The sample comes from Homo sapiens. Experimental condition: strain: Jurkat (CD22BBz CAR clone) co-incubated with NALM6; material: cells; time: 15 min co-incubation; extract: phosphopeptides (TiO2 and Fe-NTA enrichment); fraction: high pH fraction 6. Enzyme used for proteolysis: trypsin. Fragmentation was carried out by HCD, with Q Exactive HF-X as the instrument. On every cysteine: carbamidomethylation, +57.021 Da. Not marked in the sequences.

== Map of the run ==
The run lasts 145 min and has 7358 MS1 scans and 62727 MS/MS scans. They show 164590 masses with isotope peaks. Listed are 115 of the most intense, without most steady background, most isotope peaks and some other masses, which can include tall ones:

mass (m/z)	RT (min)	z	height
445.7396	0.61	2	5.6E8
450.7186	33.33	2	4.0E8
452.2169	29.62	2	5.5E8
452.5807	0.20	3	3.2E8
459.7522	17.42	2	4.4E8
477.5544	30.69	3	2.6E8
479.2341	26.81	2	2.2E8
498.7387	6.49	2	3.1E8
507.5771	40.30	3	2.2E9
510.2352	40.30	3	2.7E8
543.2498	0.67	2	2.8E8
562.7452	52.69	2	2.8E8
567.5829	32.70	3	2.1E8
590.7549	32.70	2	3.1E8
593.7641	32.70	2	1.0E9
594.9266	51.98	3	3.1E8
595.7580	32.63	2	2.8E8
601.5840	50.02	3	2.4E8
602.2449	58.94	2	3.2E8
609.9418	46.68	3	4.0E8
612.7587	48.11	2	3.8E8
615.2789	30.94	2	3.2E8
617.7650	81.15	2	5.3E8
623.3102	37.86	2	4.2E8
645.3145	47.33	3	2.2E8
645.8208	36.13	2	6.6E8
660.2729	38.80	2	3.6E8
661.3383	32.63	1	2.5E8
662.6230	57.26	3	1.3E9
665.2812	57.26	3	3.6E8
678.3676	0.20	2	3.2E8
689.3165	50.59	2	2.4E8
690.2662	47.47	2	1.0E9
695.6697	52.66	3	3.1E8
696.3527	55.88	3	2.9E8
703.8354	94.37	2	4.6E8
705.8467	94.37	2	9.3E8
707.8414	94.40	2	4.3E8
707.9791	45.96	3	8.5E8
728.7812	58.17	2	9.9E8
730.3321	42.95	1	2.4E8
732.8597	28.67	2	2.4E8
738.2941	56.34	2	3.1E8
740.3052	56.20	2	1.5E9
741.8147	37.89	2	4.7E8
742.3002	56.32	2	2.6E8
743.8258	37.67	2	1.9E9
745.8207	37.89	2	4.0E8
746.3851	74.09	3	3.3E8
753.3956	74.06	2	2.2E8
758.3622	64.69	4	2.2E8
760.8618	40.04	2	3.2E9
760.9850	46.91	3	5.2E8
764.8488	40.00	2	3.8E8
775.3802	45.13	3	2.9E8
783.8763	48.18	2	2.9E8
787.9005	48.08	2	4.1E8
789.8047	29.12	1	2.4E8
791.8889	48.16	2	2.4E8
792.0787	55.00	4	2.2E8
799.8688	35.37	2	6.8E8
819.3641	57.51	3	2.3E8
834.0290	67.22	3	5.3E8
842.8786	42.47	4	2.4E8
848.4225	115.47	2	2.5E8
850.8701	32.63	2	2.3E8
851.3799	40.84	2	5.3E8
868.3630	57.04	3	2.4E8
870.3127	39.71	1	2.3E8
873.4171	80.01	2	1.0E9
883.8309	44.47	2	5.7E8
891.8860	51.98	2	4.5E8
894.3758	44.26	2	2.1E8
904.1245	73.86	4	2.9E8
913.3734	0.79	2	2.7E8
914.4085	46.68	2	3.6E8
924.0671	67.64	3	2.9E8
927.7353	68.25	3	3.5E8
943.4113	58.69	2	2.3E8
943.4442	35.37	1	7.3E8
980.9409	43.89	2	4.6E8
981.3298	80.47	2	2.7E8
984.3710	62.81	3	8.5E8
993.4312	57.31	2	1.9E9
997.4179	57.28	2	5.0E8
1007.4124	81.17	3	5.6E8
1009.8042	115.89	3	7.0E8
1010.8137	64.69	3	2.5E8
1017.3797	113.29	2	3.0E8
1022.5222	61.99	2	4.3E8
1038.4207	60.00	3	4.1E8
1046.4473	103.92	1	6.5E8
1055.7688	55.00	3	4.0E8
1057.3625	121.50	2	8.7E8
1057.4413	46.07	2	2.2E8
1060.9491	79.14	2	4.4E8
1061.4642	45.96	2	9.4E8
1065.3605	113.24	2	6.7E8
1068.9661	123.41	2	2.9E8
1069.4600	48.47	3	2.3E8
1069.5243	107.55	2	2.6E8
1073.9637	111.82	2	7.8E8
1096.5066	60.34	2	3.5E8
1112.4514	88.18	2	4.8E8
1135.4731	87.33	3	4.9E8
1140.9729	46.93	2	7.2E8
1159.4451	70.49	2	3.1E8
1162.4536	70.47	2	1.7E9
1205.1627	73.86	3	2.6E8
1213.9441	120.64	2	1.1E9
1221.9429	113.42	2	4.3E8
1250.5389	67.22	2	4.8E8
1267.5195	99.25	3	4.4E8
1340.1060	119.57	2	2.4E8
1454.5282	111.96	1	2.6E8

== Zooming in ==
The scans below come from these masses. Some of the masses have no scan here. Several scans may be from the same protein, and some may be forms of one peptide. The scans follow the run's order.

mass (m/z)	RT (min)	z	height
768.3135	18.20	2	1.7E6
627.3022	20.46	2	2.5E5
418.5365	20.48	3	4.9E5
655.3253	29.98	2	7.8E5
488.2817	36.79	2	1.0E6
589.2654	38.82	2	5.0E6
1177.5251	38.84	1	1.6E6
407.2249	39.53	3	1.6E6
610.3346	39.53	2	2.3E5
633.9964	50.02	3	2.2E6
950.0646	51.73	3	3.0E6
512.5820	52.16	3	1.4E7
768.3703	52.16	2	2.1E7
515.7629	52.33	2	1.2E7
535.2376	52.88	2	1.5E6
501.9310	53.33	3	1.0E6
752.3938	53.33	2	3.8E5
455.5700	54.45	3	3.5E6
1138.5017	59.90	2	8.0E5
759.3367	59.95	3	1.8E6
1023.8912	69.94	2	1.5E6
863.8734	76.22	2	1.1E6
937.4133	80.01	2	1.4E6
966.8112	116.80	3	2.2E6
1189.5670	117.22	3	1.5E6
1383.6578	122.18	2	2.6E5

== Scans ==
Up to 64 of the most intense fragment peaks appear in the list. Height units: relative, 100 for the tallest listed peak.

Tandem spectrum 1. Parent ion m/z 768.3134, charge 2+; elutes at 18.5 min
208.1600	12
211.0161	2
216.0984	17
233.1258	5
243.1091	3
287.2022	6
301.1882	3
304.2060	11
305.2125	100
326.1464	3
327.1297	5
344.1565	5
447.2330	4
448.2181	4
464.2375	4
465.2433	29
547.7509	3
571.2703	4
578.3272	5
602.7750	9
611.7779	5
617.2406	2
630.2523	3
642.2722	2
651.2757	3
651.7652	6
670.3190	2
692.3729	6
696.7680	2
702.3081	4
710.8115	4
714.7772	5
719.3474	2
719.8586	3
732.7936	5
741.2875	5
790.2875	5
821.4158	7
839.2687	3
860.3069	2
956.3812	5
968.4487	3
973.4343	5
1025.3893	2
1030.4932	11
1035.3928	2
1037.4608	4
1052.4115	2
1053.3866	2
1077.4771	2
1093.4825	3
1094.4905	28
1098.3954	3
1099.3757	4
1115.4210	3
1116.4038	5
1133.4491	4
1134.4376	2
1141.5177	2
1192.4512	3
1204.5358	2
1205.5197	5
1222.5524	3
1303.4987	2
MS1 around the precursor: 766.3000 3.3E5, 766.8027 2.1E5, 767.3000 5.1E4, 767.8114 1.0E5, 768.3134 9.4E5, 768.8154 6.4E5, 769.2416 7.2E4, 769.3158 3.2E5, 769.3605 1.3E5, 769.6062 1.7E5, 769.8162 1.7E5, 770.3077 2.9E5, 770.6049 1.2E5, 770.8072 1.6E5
Peak identities: 305.2125 y3; 465.2433 y4; 1094.4905 y10-H3PO4; 216.0984 b2; 208.1600 y2; 821.4158 y7; 692.3729 y6; 651.7652 y11-H2O^2; 287.2022 y3-H2O; 344.1565 b3; 578.3272 y5; 611.7779 y11-H3PO4^2; 327.1297 b3-NH3; 448.2181 y4-NH3; 447.2330 y4-H2O; 1037.4608 y9-H3PO4; 547.7509 y10-H3PO4^2; 968.4487 y8; 243.1091 internal NQ; 326.1464 b3-H2O; 1222.5524 y11-H3PO4; 617.2406 b6-H3PO4; 1303.4987 y11-NH3
Assignment: TNQGS(+79.97)M(+15.99)ENLCPGK(+4.03) [confident, 99%]
Protein: Inositol hexakisphosphate and diphosphoinositol-pentakisphosphate kinase 1 (PPIP5K1, Q6PFW1)

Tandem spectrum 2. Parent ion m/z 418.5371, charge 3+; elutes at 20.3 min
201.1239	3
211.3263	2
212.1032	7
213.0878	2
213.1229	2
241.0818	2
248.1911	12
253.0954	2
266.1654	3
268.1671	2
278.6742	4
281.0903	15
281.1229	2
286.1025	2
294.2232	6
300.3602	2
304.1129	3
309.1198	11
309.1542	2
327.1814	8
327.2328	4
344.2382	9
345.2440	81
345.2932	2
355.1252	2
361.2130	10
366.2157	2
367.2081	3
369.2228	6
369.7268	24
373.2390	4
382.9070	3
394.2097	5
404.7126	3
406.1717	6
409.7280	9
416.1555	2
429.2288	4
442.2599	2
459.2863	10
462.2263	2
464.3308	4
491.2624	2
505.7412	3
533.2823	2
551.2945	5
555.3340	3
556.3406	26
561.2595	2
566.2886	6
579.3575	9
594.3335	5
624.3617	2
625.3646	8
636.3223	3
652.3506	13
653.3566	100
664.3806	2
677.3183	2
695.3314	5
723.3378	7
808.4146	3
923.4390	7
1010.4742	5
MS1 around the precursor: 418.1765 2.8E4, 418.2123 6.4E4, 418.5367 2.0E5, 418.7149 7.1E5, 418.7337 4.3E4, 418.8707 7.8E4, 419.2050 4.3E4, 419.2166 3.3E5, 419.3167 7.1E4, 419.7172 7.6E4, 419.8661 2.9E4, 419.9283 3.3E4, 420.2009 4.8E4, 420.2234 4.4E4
Peak identities: 923.4390 y7; 566.2886 y4; 695.3314 y5; 1010.4742 y8; 429.2288 y3; 505.7412 y8^2; 808.4146 y6; 266.1654 y2; 404.7126 y6^2; 462.2263 y7^2; 677.3183 y5-H2O
Assignment: AATSDLEHYDK(+4.03) [probable, 90%]
Protein: Nucleobindin-2 (NUCB2, P80303)

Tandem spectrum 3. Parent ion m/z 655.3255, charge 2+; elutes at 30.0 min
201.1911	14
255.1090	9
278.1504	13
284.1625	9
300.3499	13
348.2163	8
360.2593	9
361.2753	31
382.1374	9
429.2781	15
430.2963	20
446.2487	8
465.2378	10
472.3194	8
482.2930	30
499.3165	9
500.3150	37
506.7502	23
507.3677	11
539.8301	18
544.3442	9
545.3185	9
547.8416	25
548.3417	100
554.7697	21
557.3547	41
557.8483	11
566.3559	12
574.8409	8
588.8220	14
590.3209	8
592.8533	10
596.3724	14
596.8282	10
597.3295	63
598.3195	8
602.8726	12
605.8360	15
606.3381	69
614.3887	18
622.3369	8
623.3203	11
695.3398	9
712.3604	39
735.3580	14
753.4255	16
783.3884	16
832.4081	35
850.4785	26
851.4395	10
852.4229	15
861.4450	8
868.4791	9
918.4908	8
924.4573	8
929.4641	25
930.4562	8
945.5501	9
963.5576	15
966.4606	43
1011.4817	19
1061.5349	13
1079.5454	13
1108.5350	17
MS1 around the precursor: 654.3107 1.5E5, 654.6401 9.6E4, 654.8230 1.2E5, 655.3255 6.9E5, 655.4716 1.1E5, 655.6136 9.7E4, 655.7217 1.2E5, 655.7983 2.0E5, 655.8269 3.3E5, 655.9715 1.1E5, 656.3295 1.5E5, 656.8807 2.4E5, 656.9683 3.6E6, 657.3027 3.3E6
Peak identities: 606.3381 parent-H3PO4^2; 966.4606 y9-H3PO4; 712.3604 y6; 500.3150 b5-H3PO4; 361.2753 y3; 430.2963 y4-H3PO4; 614.3887 y6-H3PO4; 783.3884 y7; 429.2781 b4-H3PO4; 852.4229 y8-H3PO4; 1079.5454 y10-H3PO4; 1061.5349 b10-H3PO4; 695.3398 b6; 360.2593 b3
Assignment: K(+4.03)INS(+79.97)APSS(+79.97)PIK(+4.03) [probable, 90%] or K(+4.03)INS(+79.97)APS(+79.97)SPIK(+4.03) [unlikely, 5%]
Positional isomers that this scan does not fully resolve.
Protein: Transcription factor E2F8 (E2F8, A0AVK6)

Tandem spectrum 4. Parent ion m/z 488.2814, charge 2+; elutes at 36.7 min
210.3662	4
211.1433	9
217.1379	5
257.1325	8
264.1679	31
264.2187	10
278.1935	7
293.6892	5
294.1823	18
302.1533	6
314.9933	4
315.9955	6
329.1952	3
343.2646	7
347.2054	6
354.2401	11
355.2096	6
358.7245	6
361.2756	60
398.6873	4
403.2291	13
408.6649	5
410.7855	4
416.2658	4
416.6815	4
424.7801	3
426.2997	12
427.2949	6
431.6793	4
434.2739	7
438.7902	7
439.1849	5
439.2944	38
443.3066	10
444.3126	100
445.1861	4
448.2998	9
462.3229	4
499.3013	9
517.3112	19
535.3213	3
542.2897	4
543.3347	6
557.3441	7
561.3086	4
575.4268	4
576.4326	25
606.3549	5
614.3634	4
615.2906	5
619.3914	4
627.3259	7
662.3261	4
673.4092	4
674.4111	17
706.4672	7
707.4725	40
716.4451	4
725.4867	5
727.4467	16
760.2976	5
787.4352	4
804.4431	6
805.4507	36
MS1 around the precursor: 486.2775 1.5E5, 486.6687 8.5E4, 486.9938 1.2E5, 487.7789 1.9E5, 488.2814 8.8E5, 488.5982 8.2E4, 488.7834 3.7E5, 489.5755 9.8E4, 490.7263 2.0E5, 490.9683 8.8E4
Peak identities: 444.3126 y4-H3PO4; 361.2756 y3; 707.4725 y6-H3PO4; 439.2944 parent-H3PO4^2; 805.4507 y6; 264.1679 internal MK(+4.03); 576.4326 y5-H3PO4; 517.3112 b5-H3PO4; 674.4111 y5; 727.4467 b7-H3PO4; 403.2291 y6^2; 354.2401 y6-H3PO4^2; 211.1433 internal PL; 343.2646 y3-H2O; 434.2739 b4; 302.1533 b3; 615.2906 b5; 542.2897 y4; 445.1861 internal MK(+4.03)T(+79.97); 614.3634 b6-H3PO4; 416.2658 b4-H2O; 410.7855 y7-H3PO4^2; 787.4352 y6-H2O; 329.1952 y5-NH3^2
Assignment: GLMK(+4.03)T(+79.97)PLK(+4.03) [confident, 99%]
Protein: Transcription factor E2F8 (E2F8, A0AVK6)

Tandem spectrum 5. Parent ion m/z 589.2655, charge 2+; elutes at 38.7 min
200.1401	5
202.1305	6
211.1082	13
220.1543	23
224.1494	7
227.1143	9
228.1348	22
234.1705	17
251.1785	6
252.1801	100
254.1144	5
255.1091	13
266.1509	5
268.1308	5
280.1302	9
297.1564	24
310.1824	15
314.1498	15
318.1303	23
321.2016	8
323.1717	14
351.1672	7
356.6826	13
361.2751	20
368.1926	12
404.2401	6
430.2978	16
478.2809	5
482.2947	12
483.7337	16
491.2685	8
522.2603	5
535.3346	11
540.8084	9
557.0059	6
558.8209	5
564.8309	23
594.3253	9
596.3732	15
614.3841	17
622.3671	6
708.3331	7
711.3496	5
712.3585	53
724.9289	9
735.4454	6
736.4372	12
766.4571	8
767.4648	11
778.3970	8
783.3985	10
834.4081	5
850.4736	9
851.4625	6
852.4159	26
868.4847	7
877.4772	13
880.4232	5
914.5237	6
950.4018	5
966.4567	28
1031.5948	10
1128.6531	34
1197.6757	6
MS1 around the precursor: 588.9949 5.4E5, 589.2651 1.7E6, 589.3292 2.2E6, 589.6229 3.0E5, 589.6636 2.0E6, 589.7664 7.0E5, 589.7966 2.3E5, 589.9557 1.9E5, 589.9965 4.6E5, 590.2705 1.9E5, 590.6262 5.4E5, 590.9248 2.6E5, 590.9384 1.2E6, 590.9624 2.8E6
Relative to scan 3, the neutral mass is about 132.12 Da lighter. Shared peaks include that scan's y3, y6 and y7. Shifted by that mass: that scan's b3 to 228.1348 (b2 here).
Peak identities: 712.3585 y6; 966.4567 y9-H3PO4; 852.4159 y8-H3PO4; 297.1564 b3-H3PO4; 228.1348 b2; 361.2751 y3; 614.3841 y6-H3PO4; 430.2978 y4-H3PO4; 483.7337 y9-H3PO4^2; 356.6826 y6^2; 211.1082 b2-NH3; 368.1926 b4-H3PO4; 783.3985 y7; 200.1401 a2; 950.4018 y8
Assignment: INS(+79.97)APSS(+79.97)PIK(+4.03) [probable, 95%]
Protein: Transcription factor E2F8 (E2F8, A0AVK6)

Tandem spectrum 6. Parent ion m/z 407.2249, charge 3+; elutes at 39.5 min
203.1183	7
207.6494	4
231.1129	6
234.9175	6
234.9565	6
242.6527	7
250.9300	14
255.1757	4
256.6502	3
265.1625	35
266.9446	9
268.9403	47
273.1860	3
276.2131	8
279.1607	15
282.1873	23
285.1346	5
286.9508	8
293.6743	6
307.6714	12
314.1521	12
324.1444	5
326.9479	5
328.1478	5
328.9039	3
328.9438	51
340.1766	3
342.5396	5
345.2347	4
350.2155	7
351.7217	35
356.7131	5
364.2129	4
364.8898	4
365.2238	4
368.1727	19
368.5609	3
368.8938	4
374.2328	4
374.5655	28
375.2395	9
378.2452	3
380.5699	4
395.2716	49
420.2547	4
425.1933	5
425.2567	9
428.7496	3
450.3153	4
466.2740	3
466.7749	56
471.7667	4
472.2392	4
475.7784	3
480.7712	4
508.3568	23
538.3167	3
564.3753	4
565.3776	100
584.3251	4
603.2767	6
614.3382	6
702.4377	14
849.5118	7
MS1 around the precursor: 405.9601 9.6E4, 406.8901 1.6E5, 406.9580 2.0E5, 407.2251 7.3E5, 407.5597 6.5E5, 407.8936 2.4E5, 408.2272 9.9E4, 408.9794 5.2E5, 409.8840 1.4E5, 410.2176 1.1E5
Peak identities: 565.3776 y5; 466.7749 y8-H3PO4^2; 395.2716 y3; 351.7217 y6^2; 265.1625 y2-NH3; 374.5655 parent-H3PO4^3; 282.1873 y2; 508.3568 y4; 279.1607 b5-H3PO4^2; 702.4377 y6; 307.6714 b6-H3PO4^2; 425.2567 y7^2; 849.5118 y7; 614.3382 b6-H3PO4; 285.1346 internal FH; 328.1478 b5^2; 364.2129 b7-H3PO4^2; 420.2547 b4-H3PO4; 273.1860 b3-H3PO4; 378.2452 y3-NH3
Assignment: GK(+4.03)T(+79.97)FHGLLTR(+6.02) [confident, 99%]
Protein: Carabin (TBC1D10C, Q8IV04)

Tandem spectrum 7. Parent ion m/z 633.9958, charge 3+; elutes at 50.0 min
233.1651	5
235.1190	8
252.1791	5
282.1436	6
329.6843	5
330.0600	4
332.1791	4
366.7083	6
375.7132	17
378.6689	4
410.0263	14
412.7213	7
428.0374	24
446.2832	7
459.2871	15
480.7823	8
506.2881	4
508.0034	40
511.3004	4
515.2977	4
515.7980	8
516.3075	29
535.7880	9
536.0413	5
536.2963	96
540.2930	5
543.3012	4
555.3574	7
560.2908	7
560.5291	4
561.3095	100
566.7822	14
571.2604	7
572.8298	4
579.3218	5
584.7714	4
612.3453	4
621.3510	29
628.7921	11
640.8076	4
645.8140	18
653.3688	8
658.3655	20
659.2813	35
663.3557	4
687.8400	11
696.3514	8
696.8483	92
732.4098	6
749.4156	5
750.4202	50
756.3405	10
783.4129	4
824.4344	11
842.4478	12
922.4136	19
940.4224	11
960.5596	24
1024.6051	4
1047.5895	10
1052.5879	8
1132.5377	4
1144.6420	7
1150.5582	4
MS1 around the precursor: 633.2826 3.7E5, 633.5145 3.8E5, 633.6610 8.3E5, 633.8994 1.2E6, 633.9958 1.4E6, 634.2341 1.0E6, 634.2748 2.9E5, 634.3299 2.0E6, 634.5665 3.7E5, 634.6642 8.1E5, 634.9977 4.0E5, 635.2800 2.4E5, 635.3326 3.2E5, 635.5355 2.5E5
Peak identities: 561.3095 b5-H3PO4; 750.4202 y7; 659.2813 b5; 516.3075 y5; 621.3510 y12^2; 960.5596 y9; 658.3655 b6-H3PO4; 922.4136 b8-H2O; 375.7132 y7^2; 459.2871 y4; 566.7822 b10-H2O^2; 842.4478 b8-H3PO4; 940.4224 b8; 756.3405 b6; 1047.5895 y10; 480.7823 y9^2; 653.3688 y6; 1052.5879 b10-H3PO4; 235.1190 internal PH; 446.2832 b4-H3PO4; 1144.6420 y11; 282.1436 internal PPS; 329.6843 b6-H3PO4^2; 1150.5582 b10; 515.2977 y10-H2O^2; 572.8298 y11^2; 612.3453 y12-H2O^2; 378.6689 b6^2
Assignment: R(+6.02)TLS(+79.97)DPPSPLPHGPPNK(+4.03) [likely, 75%] or R(+6.02)T(+79.97)LSDPPSPLPHGPPNK(+4.03) [unlikely, 25%]
Positional isomers that this scan does not fully resolve.
Protein: Arf-GAP with SH3 domain, ANK repeat and PH domain-containing protein 1 (ASAP1, Q9ULH1)

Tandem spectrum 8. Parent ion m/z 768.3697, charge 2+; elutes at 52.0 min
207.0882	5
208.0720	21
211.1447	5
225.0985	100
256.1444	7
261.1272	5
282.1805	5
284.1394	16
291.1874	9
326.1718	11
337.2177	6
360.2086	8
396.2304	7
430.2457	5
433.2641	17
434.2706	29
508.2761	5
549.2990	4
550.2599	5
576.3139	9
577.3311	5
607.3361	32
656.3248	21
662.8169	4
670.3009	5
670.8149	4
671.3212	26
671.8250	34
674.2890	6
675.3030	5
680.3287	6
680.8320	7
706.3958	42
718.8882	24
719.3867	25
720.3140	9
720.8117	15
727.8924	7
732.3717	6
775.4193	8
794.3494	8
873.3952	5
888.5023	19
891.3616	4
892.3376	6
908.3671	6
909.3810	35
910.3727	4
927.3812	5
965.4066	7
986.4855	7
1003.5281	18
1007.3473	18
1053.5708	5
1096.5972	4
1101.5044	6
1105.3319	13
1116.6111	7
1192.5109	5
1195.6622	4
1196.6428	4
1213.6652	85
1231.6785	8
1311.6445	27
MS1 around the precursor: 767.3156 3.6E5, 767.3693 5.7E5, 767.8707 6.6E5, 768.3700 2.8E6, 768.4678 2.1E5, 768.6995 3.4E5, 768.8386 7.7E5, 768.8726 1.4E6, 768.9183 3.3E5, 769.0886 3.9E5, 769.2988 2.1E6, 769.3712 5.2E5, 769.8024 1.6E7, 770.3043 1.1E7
Peak identities: 225.0985 b2; 1213.6652 y11-H3PO4; 706.3958 y6; 909.3810 b8-H2O; 607.3361 y11-H3PO4^2; 1311.6445 y11; 719.3867 parent-H3PO4^2; 656.3248 y11^2; 888.5023 y8-H3PO4; 1003.5281 y9-H3PO4; 326.1718 internal PLD; 775.4193 y7-H3PO4; 986.4855 y8; 396.2304 y3; 1116.6111 y10-H3PO4; 1101.5044 y9; 732.3717 b7-H3PO4; 873.3952 y7; 211.1447 internal PL; 207.0882 b2-H2O; 550.2599 b5
Assignment: SHPLDLS(+79.97)PNVQSR(+6.02) [confident, 99%]
Protein: Arf-GAP with SH3 domain, ANK repeat and PH domain-containing protein 1 (ASAP1, Q9ULH1)

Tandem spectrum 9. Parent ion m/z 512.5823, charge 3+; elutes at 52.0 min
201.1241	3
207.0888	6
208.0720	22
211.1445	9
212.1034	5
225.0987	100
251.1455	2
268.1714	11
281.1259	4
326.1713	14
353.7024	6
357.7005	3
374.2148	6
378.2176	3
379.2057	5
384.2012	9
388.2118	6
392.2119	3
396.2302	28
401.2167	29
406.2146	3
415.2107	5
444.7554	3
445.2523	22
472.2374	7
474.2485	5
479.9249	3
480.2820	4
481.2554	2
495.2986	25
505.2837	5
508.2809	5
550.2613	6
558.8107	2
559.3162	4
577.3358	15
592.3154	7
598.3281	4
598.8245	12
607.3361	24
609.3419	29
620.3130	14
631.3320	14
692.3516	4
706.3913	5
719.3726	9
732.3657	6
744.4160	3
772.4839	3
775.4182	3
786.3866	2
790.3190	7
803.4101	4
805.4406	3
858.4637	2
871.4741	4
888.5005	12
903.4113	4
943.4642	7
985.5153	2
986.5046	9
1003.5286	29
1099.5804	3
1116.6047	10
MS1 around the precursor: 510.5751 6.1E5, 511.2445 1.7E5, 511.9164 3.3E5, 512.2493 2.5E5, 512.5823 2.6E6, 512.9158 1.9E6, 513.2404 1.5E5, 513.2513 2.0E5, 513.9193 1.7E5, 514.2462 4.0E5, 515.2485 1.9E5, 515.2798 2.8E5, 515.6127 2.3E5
The same neutral mass as scan 8, in a different charge state and at about the same time. The peaks in common include scan 8's b2, b5, y3 and y6.
Peak identities: 225.0987 b2; 1003.5286 y9-H3PO4; 609.3419 y5; 396.2302 y3; 495.2986 y4; 607.3361 y11-H3PO4^2; 326.1713 internal PLD; 888.5005 y8-H3PO4; 268.1714 y2; 1116.6047 y10-H3PO4; 211.1445 internal PL; 472.2374 b9-H3PO4^2; 943.4642 b9-H3PO4; 592.3154 y5-NH3; 550.2613 b5; 388.2118 y7-H3PO4^2; 353.7024 y6^2; 207.0888 b2-H2O; 732.3657 b7-H3PO4; 706.3913 y6; 212.1034 internal PN; 415.2107 b8-H3PO4^2; 379.2057 y3-NH3; 444.7554 y8-H3PO4^2; 378.2176 y3-H2O; 775.4182 y7-H3PO4; 479.9249 parent-H3PO4^3; 251.1455 y2-NH3; 558.8107 y10-H3PO4^2
Assignment: SHPLDLS(+79.97)PNVQSR(+6.02) [confident, 99%]
Protein: Arf-GAP with SH3 domain, ANK repeat and PH domain-containing protein 1 (ASAP1, Q9ULH1)

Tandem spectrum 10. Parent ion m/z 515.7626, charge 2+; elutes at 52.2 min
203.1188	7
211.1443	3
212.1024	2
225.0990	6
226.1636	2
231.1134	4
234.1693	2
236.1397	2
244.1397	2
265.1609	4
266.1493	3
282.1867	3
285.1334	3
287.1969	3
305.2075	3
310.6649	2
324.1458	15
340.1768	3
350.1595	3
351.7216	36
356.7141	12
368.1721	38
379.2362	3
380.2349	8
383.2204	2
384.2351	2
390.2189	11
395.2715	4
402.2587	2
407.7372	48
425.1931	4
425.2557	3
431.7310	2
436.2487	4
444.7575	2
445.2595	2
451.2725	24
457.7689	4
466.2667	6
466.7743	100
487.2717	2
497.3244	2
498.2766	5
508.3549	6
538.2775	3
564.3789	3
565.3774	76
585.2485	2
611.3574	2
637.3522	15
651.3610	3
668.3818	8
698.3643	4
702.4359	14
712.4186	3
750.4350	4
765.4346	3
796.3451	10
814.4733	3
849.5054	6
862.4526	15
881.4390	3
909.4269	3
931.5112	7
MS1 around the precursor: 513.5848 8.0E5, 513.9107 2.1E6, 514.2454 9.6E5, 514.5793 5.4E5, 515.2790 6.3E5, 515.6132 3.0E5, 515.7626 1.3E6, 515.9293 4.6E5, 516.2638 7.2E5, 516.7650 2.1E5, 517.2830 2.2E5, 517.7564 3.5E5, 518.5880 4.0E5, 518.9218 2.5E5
Compared with scan 6, the neutral mass is about 189.14 Da lighter. Recurring here: scan 6's y2, y3, y4, y5, y6, y6^2, y7 and y7^2.
Peak identities: 466.7743 parent-H3PO4^2; 565.3774 y5; 368.1721 b3-H3PO4; 351.7216 y6^2; 702.4359 y6; 508.3549 y4; 849.5054 y7; 425.1931 b4-H3PO4; 395.2715 y3; 265.1609 y2-NH3; 231.1134 b2-H3PO4; 282.1867 y2; 285.1334 internal FH; 651.3610 b6-H3PO4; 538.2775 b5-H3PO4; 425.2557 y7^2
Assignment: T(+79.97)FHGLLTR(+6.02) [confident, 99%]
Protein: Carabin (TBC1D10C, Q8IV04)

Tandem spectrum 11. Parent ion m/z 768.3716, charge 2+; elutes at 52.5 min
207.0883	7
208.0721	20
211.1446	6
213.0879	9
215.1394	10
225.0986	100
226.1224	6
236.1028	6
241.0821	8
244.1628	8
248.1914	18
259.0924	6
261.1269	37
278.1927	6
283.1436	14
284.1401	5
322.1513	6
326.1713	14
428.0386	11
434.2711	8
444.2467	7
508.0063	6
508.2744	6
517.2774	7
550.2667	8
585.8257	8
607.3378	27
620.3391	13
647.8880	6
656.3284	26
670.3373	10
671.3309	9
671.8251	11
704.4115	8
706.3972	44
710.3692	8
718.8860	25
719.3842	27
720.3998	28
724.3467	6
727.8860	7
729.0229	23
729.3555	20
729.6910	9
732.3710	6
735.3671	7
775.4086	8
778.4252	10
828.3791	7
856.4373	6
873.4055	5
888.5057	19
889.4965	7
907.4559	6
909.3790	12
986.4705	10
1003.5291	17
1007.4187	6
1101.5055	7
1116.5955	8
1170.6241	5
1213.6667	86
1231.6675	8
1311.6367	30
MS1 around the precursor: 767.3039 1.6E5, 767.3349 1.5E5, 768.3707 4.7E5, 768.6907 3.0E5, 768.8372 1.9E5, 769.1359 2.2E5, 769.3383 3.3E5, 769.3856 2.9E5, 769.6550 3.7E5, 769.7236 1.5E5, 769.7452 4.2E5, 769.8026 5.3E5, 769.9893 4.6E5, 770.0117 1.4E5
Same neutral mass as scan 9, at another charge and at about the same time. Shared peaks include that scan's b2, b5 and y6.
Peak identities: 225.0986 b2; 1213.6667 y11-H3PO4; 706.3972 y6; 1311.6367 y11; 719.3842 parent-H3PO4^2; 607.3378 y11-H3PO4^2; 656.3284 y11^2; 888.5057 y8-H3PO4; 1003.5291 y9-H3PO4; 326.1713 internal PLD; 909.3790 b8-H2O; 986.4705 y8; 775.4086 y7-H3PO4; 550.2667 b5; 1116.5955 y10-H3PO4; 207.0883 b2-H2O; 1101.5055 y9; 732.3710 b7-H3PO4; 211.1446 internal PL; 322.1513 b3; 873.4055 y7
Assignment: SHPLDLS(+79.97)PNVQSR(+6.02) [confident, 99%]
Protein: Arf-GAP with SH3 domain, ANK repeat and PH domain-containing protein 1 (ASAP1, Q9ULH1)

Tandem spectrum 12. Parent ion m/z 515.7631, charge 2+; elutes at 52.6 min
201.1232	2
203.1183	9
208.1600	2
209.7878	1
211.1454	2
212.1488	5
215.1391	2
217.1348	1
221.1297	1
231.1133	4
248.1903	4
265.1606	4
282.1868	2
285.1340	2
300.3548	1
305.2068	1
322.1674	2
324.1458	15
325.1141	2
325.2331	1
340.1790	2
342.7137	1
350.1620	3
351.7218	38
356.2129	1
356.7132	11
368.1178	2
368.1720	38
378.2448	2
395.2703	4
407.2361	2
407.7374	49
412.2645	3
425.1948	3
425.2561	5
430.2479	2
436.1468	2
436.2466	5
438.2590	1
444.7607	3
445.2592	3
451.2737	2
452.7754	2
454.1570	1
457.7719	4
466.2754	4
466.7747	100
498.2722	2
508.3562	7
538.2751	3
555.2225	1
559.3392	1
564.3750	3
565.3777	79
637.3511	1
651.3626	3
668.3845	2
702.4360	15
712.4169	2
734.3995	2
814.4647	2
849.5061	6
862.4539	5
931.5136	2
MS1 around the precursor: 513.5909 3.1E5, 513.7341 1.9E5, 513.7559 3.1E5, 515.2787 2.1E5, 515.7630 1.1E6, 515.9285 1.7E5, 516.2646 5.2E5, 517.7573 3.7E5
The same precursor as scan 10 and at about the same time. The peaks in common include scan 10's y2, y3, y4, y5, y6, y6^2, y7 and y7^2.
Peak identities: 466.7747 parent-H3PO4^2; 565.3777 y5; 351.7218 y6^2; 368.1720 b3-H3PO4; 702.4360 y6; 508.3562 y4; 849.5061 y7; 425.2561 y7^2; 395.2703 y3; 231.1133 b2-H3PO4; 265.1606 y2-NH3; 425.1948 b4-H3PO4; 651.3626 b6-H3PO4; 538.2751 b5-H3PO4; 285.1340 internal FH; 282.1868 y2; 378.2448 y3-NH3; 215.1391 internal LT; 342.7137 y6-H2O^2
Assignment: T(+79.97)FHGLLTR(+6.02) [confident, 99%]
Protein: Carabin (TBC1D10C, Q8IV04)

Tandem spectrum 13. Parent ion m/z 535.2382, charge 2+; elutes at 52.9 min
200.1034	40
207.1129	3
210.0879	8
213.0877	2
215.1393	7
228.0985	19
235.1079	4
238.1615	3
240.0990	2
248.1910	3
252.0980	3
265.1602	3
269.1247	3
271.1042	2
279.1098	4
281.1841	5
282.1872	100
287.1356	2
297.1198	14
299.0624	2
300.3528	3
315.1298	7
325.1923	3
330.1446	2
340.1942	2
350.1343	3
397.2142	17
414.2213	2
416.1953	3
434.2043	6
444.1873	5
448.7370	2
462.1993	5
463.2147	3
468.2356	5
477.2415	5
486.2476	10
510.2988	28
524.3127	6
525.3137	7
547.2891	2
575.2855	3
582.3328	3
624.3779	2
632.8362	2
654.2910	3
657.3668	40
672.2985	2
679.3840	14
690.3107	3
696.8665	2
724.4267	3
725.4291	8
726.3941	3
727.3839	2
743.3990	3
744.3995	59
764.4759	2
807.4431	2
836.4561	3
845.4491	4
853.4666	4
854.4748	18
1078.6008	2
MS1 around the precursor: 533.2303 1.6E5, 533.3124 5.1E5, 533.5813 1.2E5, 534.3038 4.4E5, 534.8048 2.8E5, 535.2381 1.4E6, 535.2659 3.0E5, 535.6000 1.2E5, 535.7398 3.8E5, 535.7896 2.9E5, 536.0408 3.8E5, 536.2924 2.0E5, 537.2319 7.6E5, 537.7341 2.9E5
Peak identities: 282.1872 y2; 744.3995 y6; 657.3668 y5; 510.2988 y4; 228.0985 b3-H3PO4; 397.2142 y3; 486.2476 parent-H3PO4^2; 315.1298 b4-H3PO4; 462.1993 b5-H3PO4; 235.1079 internal SF; 845.4491 y7; 726.3941 y6-H2O; 265.1602 y2-NH3; 207.1129 internal SF-CO; 575.2855 b6-H3PO4; 690.3107 b7-H3PO4; 414.2213 y7-H2O^2
Assignment: GS(+79.97)TSFLDTR(+6.02) [likely, 75%] or GST(+79.97)SFLDTR(+6.02) [unlikely, 25%]
Positional isomers that this scan does not fully resolve.
Protein: Carabin (TBC1D10C, Q8IV04)

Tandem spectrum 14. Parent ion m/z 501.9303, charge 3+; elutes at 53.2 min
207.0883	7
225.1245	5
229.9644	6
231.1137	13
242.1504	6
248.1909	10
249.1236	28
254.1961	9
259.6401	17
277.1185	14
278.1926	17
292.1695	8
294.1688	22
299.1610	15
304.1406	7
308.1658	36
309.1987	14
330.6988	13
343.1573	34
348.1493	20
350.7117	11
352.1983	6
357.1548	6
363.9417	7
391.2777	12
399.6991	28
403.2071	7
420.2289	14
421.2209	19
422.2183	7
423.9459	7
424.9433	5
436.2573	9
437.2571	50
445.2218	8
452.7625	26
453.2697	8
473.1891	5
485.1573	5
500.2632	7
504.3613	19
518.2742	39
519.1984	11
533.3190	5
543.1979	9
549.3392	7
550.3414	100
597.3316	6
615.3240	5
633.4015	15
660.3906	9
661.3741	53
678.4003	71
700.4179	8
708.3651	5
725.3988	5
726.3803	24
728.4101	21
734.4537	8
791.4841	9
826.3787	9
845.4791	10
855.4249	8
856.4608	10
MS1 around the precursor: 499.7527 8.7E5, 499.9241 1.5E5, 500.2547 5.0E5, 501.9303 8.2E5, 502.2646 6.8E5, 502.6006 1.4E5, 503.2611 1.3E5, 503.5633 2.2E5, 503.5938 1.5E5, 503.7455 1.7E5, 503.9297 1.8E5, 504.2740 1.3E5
Peak identities: 550.3414 y4; 678.4003 y5; 661.3741 y5-NH3; 437.2571 y3; 518.2742 b5-H3PO4; 308.1658 b6-H3PO4^2; 728.4101 b7-H3PO4; 348.1493 b6-H2O^2; 421.2209 b4-H3PO4; 259.6401 b5-H3PO4^2; 420.2289 y3-NH3; 309.1987 y2; 519.1984 b4; 791.4841 y6; 436.2573 y7-NH3^2; 292.1695 y2-NH3; 549.3392 internal PPLQL; 352.1983 b3; 357.1548 b6^2; 242.1504 internal LQ; 615.3240 b6-H3PO4; 533.3190 y4-NH3
Assignment: TLHS(+79.97)PPLQLQQR(+6.02) [confident, 98%]
Protein: Inositol hexakisphosphate and diphosphoinositol-pentakisphosphate kinase 1 (PPIP5K1, Q6PFW1)

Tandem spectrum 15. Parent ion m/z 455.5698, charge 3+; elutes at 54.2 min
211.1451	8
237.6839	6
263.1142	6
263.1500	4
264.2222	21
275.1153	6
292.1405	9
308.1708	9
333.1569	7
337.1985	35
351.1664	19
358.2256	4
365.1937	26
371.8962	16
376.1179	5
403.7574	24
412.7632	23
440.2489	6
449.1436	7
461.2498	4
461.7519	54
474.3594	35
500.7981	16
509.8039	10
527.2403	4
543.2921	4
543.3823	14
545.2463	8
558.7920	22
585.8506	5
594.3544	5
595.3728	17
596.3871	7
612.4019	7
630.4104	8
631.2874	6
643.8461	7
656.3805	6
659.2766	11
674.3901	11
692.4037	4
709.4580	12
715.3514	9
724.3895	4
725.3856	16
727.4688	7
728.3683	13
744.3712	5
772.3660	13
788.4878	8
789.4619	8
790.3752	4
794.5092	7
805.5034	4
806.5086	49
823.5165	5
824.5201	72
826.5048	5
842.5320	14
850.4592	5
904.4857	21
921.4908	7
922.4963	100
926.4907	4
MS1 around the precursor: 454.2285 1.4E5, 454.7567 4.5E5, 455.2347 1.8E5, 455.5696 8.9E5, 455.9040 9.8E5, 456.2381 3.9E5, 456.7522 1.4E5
Peak identities: none made
Assignment: no peptide assigned

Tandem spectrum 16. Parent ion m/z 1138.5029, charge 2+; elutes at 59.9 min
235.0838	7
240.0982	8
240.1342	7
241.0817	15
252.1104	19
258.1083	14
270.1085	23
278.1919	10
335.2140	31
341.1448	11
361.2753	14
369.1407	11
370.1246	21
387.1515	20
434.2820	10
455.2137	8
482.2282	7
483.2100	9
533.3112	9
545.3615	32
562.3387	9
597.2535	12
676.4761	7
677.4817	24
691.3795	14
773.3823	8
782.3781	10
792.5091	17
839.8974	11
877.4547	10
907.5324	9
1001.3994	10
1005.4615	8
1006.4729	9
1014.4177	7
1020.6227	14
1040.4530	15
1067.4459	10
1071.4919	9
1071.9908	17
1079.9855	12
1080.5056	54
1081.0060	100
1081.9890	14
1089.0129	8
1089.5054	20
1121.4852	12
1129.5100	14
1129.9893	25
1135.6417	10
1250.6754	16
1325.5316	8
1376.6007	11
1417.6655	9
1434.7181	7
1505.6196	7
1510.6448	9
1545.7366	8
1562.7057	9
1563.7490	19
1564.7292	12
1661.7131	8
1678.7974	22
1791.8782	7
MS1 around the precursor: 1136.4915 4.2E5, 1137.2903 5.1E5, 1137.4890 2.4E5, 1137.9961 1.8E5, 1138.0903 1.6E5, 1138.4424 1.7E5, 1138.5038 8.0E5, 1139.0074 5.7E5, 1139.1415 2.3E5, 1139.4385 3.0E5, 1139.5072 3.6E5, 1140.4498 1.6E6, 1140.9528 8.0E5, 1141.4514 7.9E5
Peak identities: 545.3615 y5; 1129.9893 parent-NH3^2; 677.4817 y6; 1678.7974 y15-H3PO4; 370.1246 b3-NH3; 387.1515 b3; 1089.5054 parent-H3PO4^2; 1563.7490 y14-H3PO4; 792.5091 y7; 1250.6754 y11; 241.0817 b2-NH3; 361.2753 y3; 1129.5100 parent-H2O^2; 258.1083 b2; 1020.6227 y9; 597.2535 b5-H2O; 839.8974 y15-H3PO4^2; 369.1407 b3-H2O; 1135.6417 y10; 782.3781 y14-H3PO4^2; 483.2100 b4-NH3; 907.5324 y8; 240.0982 b2-H2O; 1434.7181 y13-H3PO4; 482.2282 b4-H2O; 1791.8782 y16-H3PO4
Assignment: QEEIDES(+79.97)DDDLDDK(+4.03)PSPIK(+4.03) [confident, 99%]
Protein: Arf-GAP with SH3 domain, ANK repeat and PH domain-containing protein 1 (ASAP1, Q9ULH1)

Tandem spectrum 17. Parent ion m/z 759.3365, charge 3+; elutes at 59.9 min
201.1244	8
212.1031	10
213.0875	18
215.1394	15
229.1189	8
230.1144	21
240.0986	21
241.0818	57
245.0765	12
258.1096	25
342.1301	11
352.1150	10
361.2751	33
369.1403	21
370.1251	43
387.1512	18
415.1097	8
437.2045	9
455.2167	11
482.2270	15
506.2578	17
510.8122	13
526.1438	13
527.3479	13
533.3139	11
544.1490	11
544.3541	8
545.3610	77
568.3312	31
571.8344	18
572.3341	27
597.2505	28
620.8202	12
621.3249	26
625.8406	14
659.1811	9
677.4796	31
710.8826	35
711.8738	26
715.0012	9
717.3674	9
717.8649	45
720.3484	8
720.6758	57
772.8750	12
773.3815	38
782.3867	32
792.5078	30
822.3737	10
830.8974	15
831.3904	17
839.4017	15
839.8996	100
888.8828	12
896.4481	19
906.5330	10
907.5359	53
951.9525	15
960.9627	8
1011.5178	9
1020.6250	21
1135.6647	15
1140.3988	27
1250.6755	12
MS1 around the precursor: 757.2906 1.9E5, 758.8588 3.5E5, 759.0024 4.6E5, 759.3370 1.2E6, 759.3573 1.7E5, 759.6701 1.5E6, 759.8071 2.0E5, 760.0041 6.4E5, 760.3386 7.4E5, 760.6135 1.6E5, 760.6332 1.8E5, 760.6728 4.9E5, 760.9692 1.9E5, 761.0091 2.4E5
The same neutral mass as scan 16, in a different charge state and at about the same time. Shared peaks include that scan's b3, y3, y5, y6, y7, y8, y9 and y11.
Peak identities: 839.8996 y15-H3PO4^2; 545.3610 y5; 241.0818 b2-NH3; 907.5359 y8; 717.8649 y13-H3PO4^2; 370.1251 b3-NH3; 361.2751 y3; 782.3867 y14-H3PO4^2; 677.4796 y6; 568.3312 y10^2; 792.5078 y7; 597.2505 b5-H2O; 258.1096 b2; 1020.6250 y9; 230.1144 a2; 369.1403 b3-H2O; 240.0986 b2-H2O; 896.4481 y16-H3PO4^2; 387.1512 b3; 482.2270 b4-H2O; 625.8406 y11^2; 527.3479 y5-H2O; 510.8122 y9^2; 888.8828 y15^2; 245.0765 internal DE; 1250.6755 y11; 822.3737 y14-H2O^2; 229.1189 internal ID; 960.9627 y17-H3PO4^2; 201.1244 internal ID-CO
Assignment: QEEIDES(+79.97)DDDLDDK(+4.03)PSPIK(+4.03) [confident, 99%]
Protein: Arf-GAP with SH3 domain, ANK repeat and PH domain-containing protein 1 (ASAP1, Q9ULH1)

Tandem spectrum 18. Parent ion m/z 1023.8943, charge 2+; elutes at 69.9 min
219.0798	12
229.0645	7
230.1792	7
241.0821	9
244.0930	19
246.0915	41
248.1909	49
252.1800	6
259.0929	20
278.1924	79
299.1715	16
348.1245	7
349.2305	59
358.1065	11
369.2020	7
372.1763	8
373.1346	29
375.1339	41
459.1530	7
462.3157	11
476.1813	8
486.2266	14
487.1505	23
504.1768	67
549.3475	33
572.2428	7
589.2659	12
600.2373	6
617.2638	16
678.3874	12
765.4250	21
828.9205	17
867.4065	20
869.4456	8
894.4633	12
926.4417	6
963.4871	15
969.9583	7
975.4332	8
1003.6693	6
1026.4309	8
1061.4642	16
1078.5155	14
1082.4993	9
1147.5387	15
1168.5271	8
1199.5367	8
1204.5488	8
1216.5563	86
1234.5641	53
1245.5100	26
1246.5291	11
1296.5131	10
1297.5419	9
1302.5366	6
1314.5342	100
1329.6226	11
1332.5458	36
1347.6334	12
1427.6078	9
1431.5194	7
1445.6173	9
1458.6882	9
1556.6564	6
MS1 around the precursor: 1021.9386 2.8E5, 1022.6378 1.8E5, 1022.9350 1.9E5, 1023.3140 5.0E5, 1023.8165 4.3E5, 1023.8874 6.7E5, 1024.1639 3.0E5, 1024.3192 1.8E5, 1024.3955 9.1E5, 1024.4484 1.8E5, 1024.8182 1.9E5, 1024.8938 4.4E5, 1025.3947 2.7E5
Peak identities: 278.1924 y2; 504.1768 b4; 349.2305 y3; 375.1339 b3; 246.0915 b2; 1332.5458 y12-H3PO4; 549.3475 y5; 373.1346 internal NEE; 1245.5100 y11-H3PO4; 487.1505 b4-NH3; 765.4250 y7; 259.0929 internal EE; 244.0930 internal NE; 617.2638 b5; 1061.4642 y9; 963.4871 y9-H3PO4; 1078.5155 y10-H3PO4; 678.3874 y6; 894.4633 y8; 589.2659 a5; 462.3157 y4; 358.1065 b3-NH3; 1445.6173 y13-H3PO4; 241.0821 internal EE-H2O; 476.1813 a4; 372.1763 internal EEI; 229.0645 b2-NH3; 600.2373 b5-NH3
Assignment: MNEEISS(+79.97)DS(+79.97)ESESLAPR(+6.02) [probable, 95%]
Protein: U3 small nucleolar RNA-interacting protein 2 (RRP9, O43818)

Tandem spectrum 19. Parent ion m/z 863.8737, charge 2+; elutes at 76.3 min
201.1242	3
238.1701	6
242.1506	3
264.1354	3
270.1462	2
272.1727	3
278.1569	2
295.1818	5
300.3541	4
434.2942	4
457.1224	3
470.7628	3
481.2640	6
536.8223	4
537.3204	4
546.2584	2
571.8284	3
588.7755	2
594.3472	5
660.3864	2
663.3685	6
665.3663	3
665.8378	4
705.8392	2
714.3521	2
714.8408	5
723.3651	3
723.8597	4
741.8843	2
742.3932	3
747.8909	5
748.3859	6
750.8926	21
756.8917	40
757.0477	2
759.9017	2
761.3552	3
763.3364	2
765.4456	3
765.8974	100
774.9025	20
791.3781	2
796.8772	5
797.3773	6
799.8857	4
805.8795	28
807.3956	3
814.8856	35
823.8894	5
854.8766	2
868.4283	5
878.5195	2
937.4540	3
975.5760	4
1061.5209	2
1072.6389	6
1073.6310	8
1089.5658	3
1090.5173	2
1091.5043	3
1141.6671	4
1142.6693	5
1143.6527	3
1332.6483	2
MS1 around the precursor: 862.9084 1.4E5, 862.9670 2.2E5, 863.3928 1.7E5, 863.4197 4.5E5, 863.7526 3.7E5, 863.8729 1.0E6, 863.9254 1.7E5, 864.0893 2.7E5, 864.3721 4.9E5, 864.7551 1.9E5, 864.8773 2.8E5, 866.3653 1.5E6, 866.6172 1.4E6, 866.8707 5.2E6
Peak identities: 814.8856 parent-H3PO4^2; 663.3685 y5-H3PO4; 481.2640 y3; 594.3472 y4; 295.1818 y2; 868.4283 b8-H3PO4; 201.1242 b2; 470.7628 y7-H3PO4^2; 278.1569 y2-NH3; 854.8766 parent-H2O^2; 270.1462 b3-H3PO4
Assignment: LSS(+79.97)FSSR(+6.02)DS(+79.97)LWNR(+6.02) [possible, 50%] or LSSFS(+79.97)SR(+6.02)DS(+79.97)LWNR(+6.02) [unlikely, 25%] or LSSFSS(+79.97)R(+6.02)DS(+79.97)LWNR(+6.02) [unlikely, 20%]
Positional isomers that this scan does not fully resolve.
Protein: Arf-GAP with SH3 domain, ANK repeat and PH domain-containing protein 1 (ASAP1, Q9ULH1)

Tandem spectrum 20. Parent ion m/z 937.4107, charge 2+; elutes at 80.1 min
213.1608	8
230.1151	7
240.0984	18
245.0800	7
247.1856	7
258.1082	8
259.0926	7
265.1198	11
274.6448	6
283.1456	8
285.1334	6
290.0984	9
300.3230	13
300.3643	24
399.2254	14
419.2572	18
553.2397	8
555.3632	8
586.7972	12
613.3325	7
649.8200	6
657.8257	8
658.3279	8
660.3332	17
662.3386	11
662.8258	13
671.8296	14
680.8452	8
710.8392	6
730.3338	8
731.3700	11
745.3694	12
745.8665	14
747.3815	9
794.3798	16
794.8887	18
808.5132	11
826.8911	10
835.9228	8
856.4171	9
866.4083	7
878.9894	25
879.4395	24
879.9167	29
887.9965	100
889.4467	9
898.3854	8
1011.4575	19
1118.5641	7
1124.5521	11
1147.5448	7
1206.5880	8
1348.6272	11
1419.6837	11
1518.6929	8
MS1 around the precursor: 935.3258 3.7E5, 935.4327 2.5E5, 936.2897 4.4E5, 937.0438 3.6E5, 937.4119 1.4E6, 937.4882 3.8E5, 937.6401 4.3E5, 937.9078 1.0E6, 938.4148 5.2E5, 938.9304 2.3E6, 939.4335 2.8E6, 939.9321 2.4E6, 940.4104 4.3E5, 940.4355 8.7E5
Peak identities: 1011.4575 y9; 794.8887 y15-NH3^2; 794.3798 y15-H2O^2; 1124.5521 y10; 1419.6837 y13; 1348.6272 y12; 258.1082 b3-H3PO4; 898.3854 y8; 680.8452 b14-H3PO4^2; 835.9228 b16-H3PO4^2; 553.2397 y4; 1147.5448 b11
Assignment: S(+79.97)TSVASHILNGSSHFYS [possible, 60%] or STS(+79.97)VASHILNGSSHFYS [unlikely, 30%]
Positional isomers that this scan does not fully resolve.
Protein: Isoform 2 of Serine/threonine-protein kinase TAO2 (TAOK2, Q9UL54-2)

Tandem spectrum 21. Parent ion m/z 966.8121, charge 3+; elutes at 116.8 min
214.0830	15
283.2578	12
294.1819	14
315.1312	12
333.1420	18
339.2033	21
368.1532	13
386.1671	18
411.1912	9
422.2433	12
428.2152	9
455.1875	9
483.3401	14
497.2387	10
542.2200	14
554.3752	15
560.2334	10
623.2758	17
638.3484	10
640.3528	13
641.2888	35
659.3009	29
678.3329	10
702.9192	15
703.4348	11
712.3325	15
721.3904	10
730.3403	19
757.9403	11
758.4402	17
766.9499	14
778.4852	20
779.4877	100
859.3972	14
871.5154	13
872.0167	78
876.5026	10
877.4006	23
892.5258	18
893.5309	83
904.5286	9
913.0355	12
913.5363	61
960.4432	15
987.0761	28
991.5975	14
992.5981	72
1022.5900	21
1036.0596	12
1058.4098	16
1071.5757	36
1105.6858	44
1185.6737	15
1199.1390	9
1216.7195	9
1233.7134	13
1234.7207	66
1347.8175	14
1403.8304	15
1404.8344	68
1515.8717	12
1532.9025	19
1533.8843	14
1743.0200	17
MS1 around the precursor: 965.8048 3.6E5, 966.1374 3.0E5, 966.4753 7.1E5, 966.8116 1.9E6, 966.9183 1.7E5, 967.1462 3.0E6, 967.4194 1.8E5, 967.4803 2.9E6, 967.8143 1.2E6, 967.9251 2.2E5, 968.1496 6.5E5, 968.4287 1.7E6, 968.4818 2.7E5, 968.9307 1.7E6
Peak identities: 779.4877 y7; 893.5309 y8; 872.0167 y16^2; 992.5981 y9; 1404.8344 y13; 1234.7207 y11; 913.5363 y17-H3PO4^2; 1105.6858 y10; 1071.5757 y19^2; 659.3009 b8-H3PO4; 987.0761 y18-H3PO4^2; 877.4006 b10-H3PO4; 1022.5900 y19-H3PO4^2; 339.2033 internal PLQ; 1532.9025 y14; 730.3403 b9-H3PO4; 386.1671 b5-H2O; 333.1420 b4; 1743.0200 y16; 758.4402 y14-NH3^2; 1058.4098 b11-H3PO4; 554.3752 y5; 214.0830 b3-H2O; 702.9192 y13^2; 1347.8175 y12; 483.3401 y4; 766.9499 y14^2; 315.1312 b4-H2O; 283.2578 y2; 1036.0596 y18^2; 1515.8717 y14-NH3; 757.9403 y14-H2O^2; 560.2334 b7-H3PO4; 876.5026 y8-NH3; 497.2387 internal PQAAE; 638.3484 internal PLQGLE; 428.2152 internal QGLE; 1199.1390 y22-H3PO4^2; 1216.7195 y11-H2O
Assignment: SSGTAS(+79.97)SVAFT(+79.97)PLQGLEIVNPQAAEK(+4.03)K(+4.03) [possible, 50%] or SSGTASS(+79.97)VAFT(+79.97)PLQGLEIVNPQAAEK(+4.03)K(+4.03) [possible, 45%]
Positional isomers that this scan does not fully resolve.
Protein: U4/U6 small nuclear ribonucleoprotein Prp31 (PRPF31, Q8WWY3)

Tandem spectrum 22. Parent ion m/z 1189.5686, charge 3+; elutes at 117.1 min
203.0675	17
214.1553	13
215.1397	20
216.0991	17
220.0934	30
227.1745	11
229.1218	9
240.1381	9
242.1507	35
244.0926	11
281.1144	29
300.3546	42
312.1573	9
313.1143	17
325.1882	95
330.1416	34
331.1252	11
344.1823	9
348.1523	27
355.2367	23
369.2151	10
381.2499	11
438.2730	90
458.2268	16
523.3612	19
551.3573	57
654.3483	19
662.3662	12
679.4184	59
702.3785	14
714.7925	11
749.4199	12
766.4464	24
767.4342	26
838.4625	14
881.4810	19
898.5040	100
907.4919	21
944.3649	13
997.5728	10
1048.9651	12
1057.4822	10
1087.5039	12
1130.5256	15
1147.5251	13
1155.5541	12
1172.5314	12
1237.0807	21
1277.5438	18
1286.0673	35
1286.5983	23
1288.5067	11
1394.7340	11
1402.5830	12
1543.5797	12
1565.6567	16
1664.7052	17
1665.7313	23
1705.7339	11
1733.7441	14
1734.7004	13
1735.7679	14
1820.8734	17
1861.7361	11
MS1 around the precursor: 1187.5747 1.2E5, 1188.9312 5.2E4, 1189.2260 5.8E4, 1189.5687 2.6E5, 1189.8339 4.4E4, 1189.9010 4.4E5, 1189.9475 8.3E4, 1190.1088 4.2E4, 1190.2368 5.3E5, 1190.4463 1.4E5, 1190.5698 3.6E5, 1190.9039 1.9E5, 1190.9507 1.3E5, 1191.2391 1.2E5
Peak identities: 898.5040 y8; 325.1882 internal PVQ; 438.2730 internal PVQL; 679.4184 internal PVQLLQ; 551.3573 internal PVQLL; 330.1416 y3-H2O; 220.0934 y2; 348.1523 y3; 767.4342 b7; 355.2367 internal QLL; 907.4919 b9-H3PO4; 215.1397 b2; 881.4810 y8-NH3; 654.3483 b6; 203.0675 y2-NH3; 216.0991 internal GAS; 458.2268 b4; 702.3785 y6; 838.4625 b8; 749.4199 b7-H2O; 244.0926 internal DGA; 381.2499 internal PVLA; 331.1252 y3-NH3; 997.5728 y9; 344.1823 b3
Assignment: TLENPVLAS(+79.97)PPK(+4.03)EDEDGASEENYVPVQLLQSN [likely, 70%] or TLENPVLASPPK(+4.03)EDEDGAS(+79.97)EENYVPVQLLQSN [unlikely, 15%] or something unlisted [unlikely, 15%]
Positional isomers that this scan does not fully resolve.
Protein: Transient receptor potential cation channel subfamily V member 2 (TRPV2, Q9Y5S1)

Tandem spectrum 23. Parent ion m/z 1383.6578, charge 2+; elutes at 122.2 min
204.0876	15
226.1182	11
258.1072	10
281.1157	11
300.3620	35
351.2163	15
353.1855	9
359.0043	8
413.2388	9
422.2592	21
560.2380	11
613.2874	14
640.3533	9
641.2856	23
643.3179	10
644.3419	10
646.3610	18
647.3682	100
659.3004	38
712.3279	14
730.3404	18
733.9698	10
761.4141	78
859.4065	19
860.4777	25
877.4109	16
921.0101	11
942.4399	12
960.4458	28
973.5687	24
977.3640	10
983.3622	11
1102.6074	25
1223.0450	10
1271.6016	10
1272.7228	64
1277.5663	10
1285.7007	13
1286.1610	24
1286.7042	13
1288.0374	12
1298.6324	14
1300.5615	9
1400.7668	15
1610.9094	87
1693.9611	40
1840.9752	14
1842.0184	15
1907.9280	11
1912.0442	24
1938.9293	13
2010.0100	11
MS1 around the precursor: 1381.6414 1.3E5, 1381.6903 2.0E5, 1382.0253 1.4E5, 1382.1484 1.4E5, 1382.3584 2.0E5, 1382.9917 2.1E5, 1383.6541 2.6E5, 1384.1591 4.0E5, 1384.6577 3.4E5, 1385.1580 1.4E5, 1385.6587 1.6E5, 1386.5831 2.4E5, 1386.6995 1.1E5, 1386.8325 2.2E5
Peak identities: 647.3682 y6; 1610.9094 y15; 761.4141 y7; 1272.7228 y12; 1693.9611 y16-H3PO4; 659.3004 b8-H3PO4; 1102.6074 y10; 860.4777 y8; 973.5687 y9; 1912.0442 y18-H3PO4; 422.2592 y4; 730.3404 b9-H3PO4; 877.4109 b10-H3PO4; 351.2163 y3; 1400.7668 y13; 1840.9752 y17-H3PO4; 1907.9280 b19-H3PO4; 2010.0100 y18; 921.0101 y17-H3PO4^2; 226.1182 internal PQ; 560.2380 b7-H3PO4; 413.2388 internal GLEI
Assignment: S(+79.97)SGTASSVAFT(+79.97)PLQGLEIVNPQAAEK(+4.03) [possible, 40%] or SSGTAS(+79.97)SVAFT(+79.97)PLQGLEIVNPQAAEK(+4.03) [unlikely, 15%] or SS(+79.97)GTASSVAFT(+79.97)PLQGLEIVNPQAAEK(+4.03) [unlikely, 15%] or SSGTASS(+79.97)VAFT(+79.97)PLQGLEIVNPQAAEK(+4.03) [unlikely, 15%] or something unlisted [unlikely, 15%]
Positional isomers that this scan does not fully resolve.
Protein: U4/U6 small nuclear ribonucleoprotein Prp31 (PRPF31, Q8WWY3)

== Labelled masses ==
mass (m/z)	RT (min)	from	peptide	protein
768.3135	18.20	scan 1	TNQGS(+79.97)M(+15.99)ENLCPGK(+4.03)	PPIP5K1
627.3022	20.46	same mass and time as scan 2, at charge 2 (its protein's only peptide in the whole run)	AATSDLEHYDK(+4.03)	NUCB2 (rests on one peptide)
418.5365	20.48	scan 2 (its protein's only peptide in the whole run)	AATSDLEHYDK(+4.03)	NUCB2 (rests on one peptide)
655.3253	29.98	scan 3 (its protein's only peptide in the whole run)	K(+4.03)INS(+79.97)APSS(+79.97)PIK(+4.03) (site uncertain)	E2F8 (rests on one peptide)
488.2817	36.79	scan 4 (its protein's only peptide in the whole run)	GLMK(+4.03)T(+79.97)PLK(+4.03)	E2F8 (rests on one peptide)
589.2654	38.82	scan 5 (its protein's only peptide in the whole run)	INS(+79.97)APSS(+79.97)PIK(+4.03)	E2F8 (rests on one peptide)
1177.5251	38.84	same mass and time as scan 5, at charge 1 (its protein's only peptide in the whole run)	INS(+79.97)APSS(+79.97)PIK(+4.03)	E2F8 (rests on one peptide)
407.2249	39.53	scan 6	GK(+4.03)T(+79.97)FHGLLTR(+6.02)	TBC1D10C
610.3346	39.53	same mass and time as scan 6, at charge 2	GK(+4.03)T(+79.97)FHGLLTR(+6.02)	TBC1D10C
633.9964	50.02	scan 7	R(+6.02)TLS(+79.97)DPPSPLPHGPPNK(+4.03) (site uncertain)	ASAP1
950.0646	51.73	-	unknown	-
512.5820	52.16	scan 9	SHPLDLS(+79.97)PNVQSR(+6.02)	ASAP1
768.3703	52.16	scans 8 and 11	SHPLDLS(+79.97)PNVQSR(+6.02)	ASAP1
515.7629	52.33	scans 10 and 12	T(+79.97)FHGLLTR(+6.02)	TBC1D10C
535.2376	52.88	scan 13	GS(+79.97)TSFLDTR(+6.02) (site uncertain)	TBC1D10C
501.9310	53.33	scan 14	TLHS(+79.97)PPLQLQQR(+6.02)	PPIP5K1
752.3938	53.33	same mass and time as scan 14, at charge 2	TLHS(+79.97)PPLQLQQR(+6.02)	PPIP5K1
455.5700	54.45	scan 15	unknown	-
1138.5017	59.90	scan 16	QEEIDES(+79.97)DDDLDDK(+4.03)PSPIK(+4.03)	ASAP1
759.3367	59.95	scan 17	QEEIDES(+79.97)DDDLDDK(+4.03)PSPIK(+4.03)	ASAP1
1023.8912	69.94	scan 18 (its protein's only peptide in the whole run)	MNEEISS(+79.97)DS(+79.97)ESESLAPR(+6.02)	RRP9 (rests on one peptide)
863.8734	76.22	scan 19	LSS(+79.97)FSSR(+6.02)DS(+79.97)LWNR(+6.02) (site uncertain)	ASAP1
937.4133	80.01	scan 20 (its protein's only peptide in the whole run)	S(+79.97)TSVASHILNGSSHFYS (site uncertain)	TAOK2 (rests on one peptide)
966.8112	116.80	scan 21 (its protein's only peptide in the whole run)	SSGTAS(+79.97)SVAFT(+79.97)PLQGLEIVNPQAAEK(+4.03)K(+4.03) (site uncertain)	PRPF31 (rests on one peptide)
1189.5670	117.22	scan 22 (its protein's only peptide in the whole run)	TLENPVLAS(+79.97)PPK(+4.03)EDEDGASEENYVPVQLLQSN (site uncertain)	TRPV2 (rests on one peptide)
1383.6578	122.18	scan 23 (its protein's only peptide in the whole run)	S(+79.97)SGTASSVAFT(+79.97)PLQGLEIVNPQAAEK(+4.03) (site uncertain)	PRPF31 (rests on one peptide)

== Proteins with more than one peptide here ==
- Scans 1 and 14: 2 peptides of Inositol hexakisphosphate and diphosphoinositol-pentakisphosphate kinase 1 (PPIP5K1, Q6PFW1). These scans cover residues 940-952 and 1149-1160 of its 1433 residues.
- Scans 3, 4 and 5: 3 peptides of Transcription factor E2F8 (E2F8, A0AVK6). These scans cover residues 16-23 and 410-420 of its 867 residues.
- Scans 6, 10, 12 and 13: 3 peptides of Carabin (TBC1D10C, Q8IV04). These scans cover residues 413-422 and 437-445 of its 446 residues.
- Scans 7, 8, 9, 11, 16, 17 and 19: 4 peptides of Arf-GAP with SH3 domain, ANK repeat and PH domain-containing protein 1 (ASAP1, Q9ULH1). These scans cover residues 8-20, 711-729, 836-852 and 1021-1033 of its 1129 residues.
- Scans 21 and 23: 2 peptides of U4/U6 small nuclear ribonucleoprotein Prp31 (PRPF31, Q8WWY3). These scans cover residues 445-471 of its 499 residues.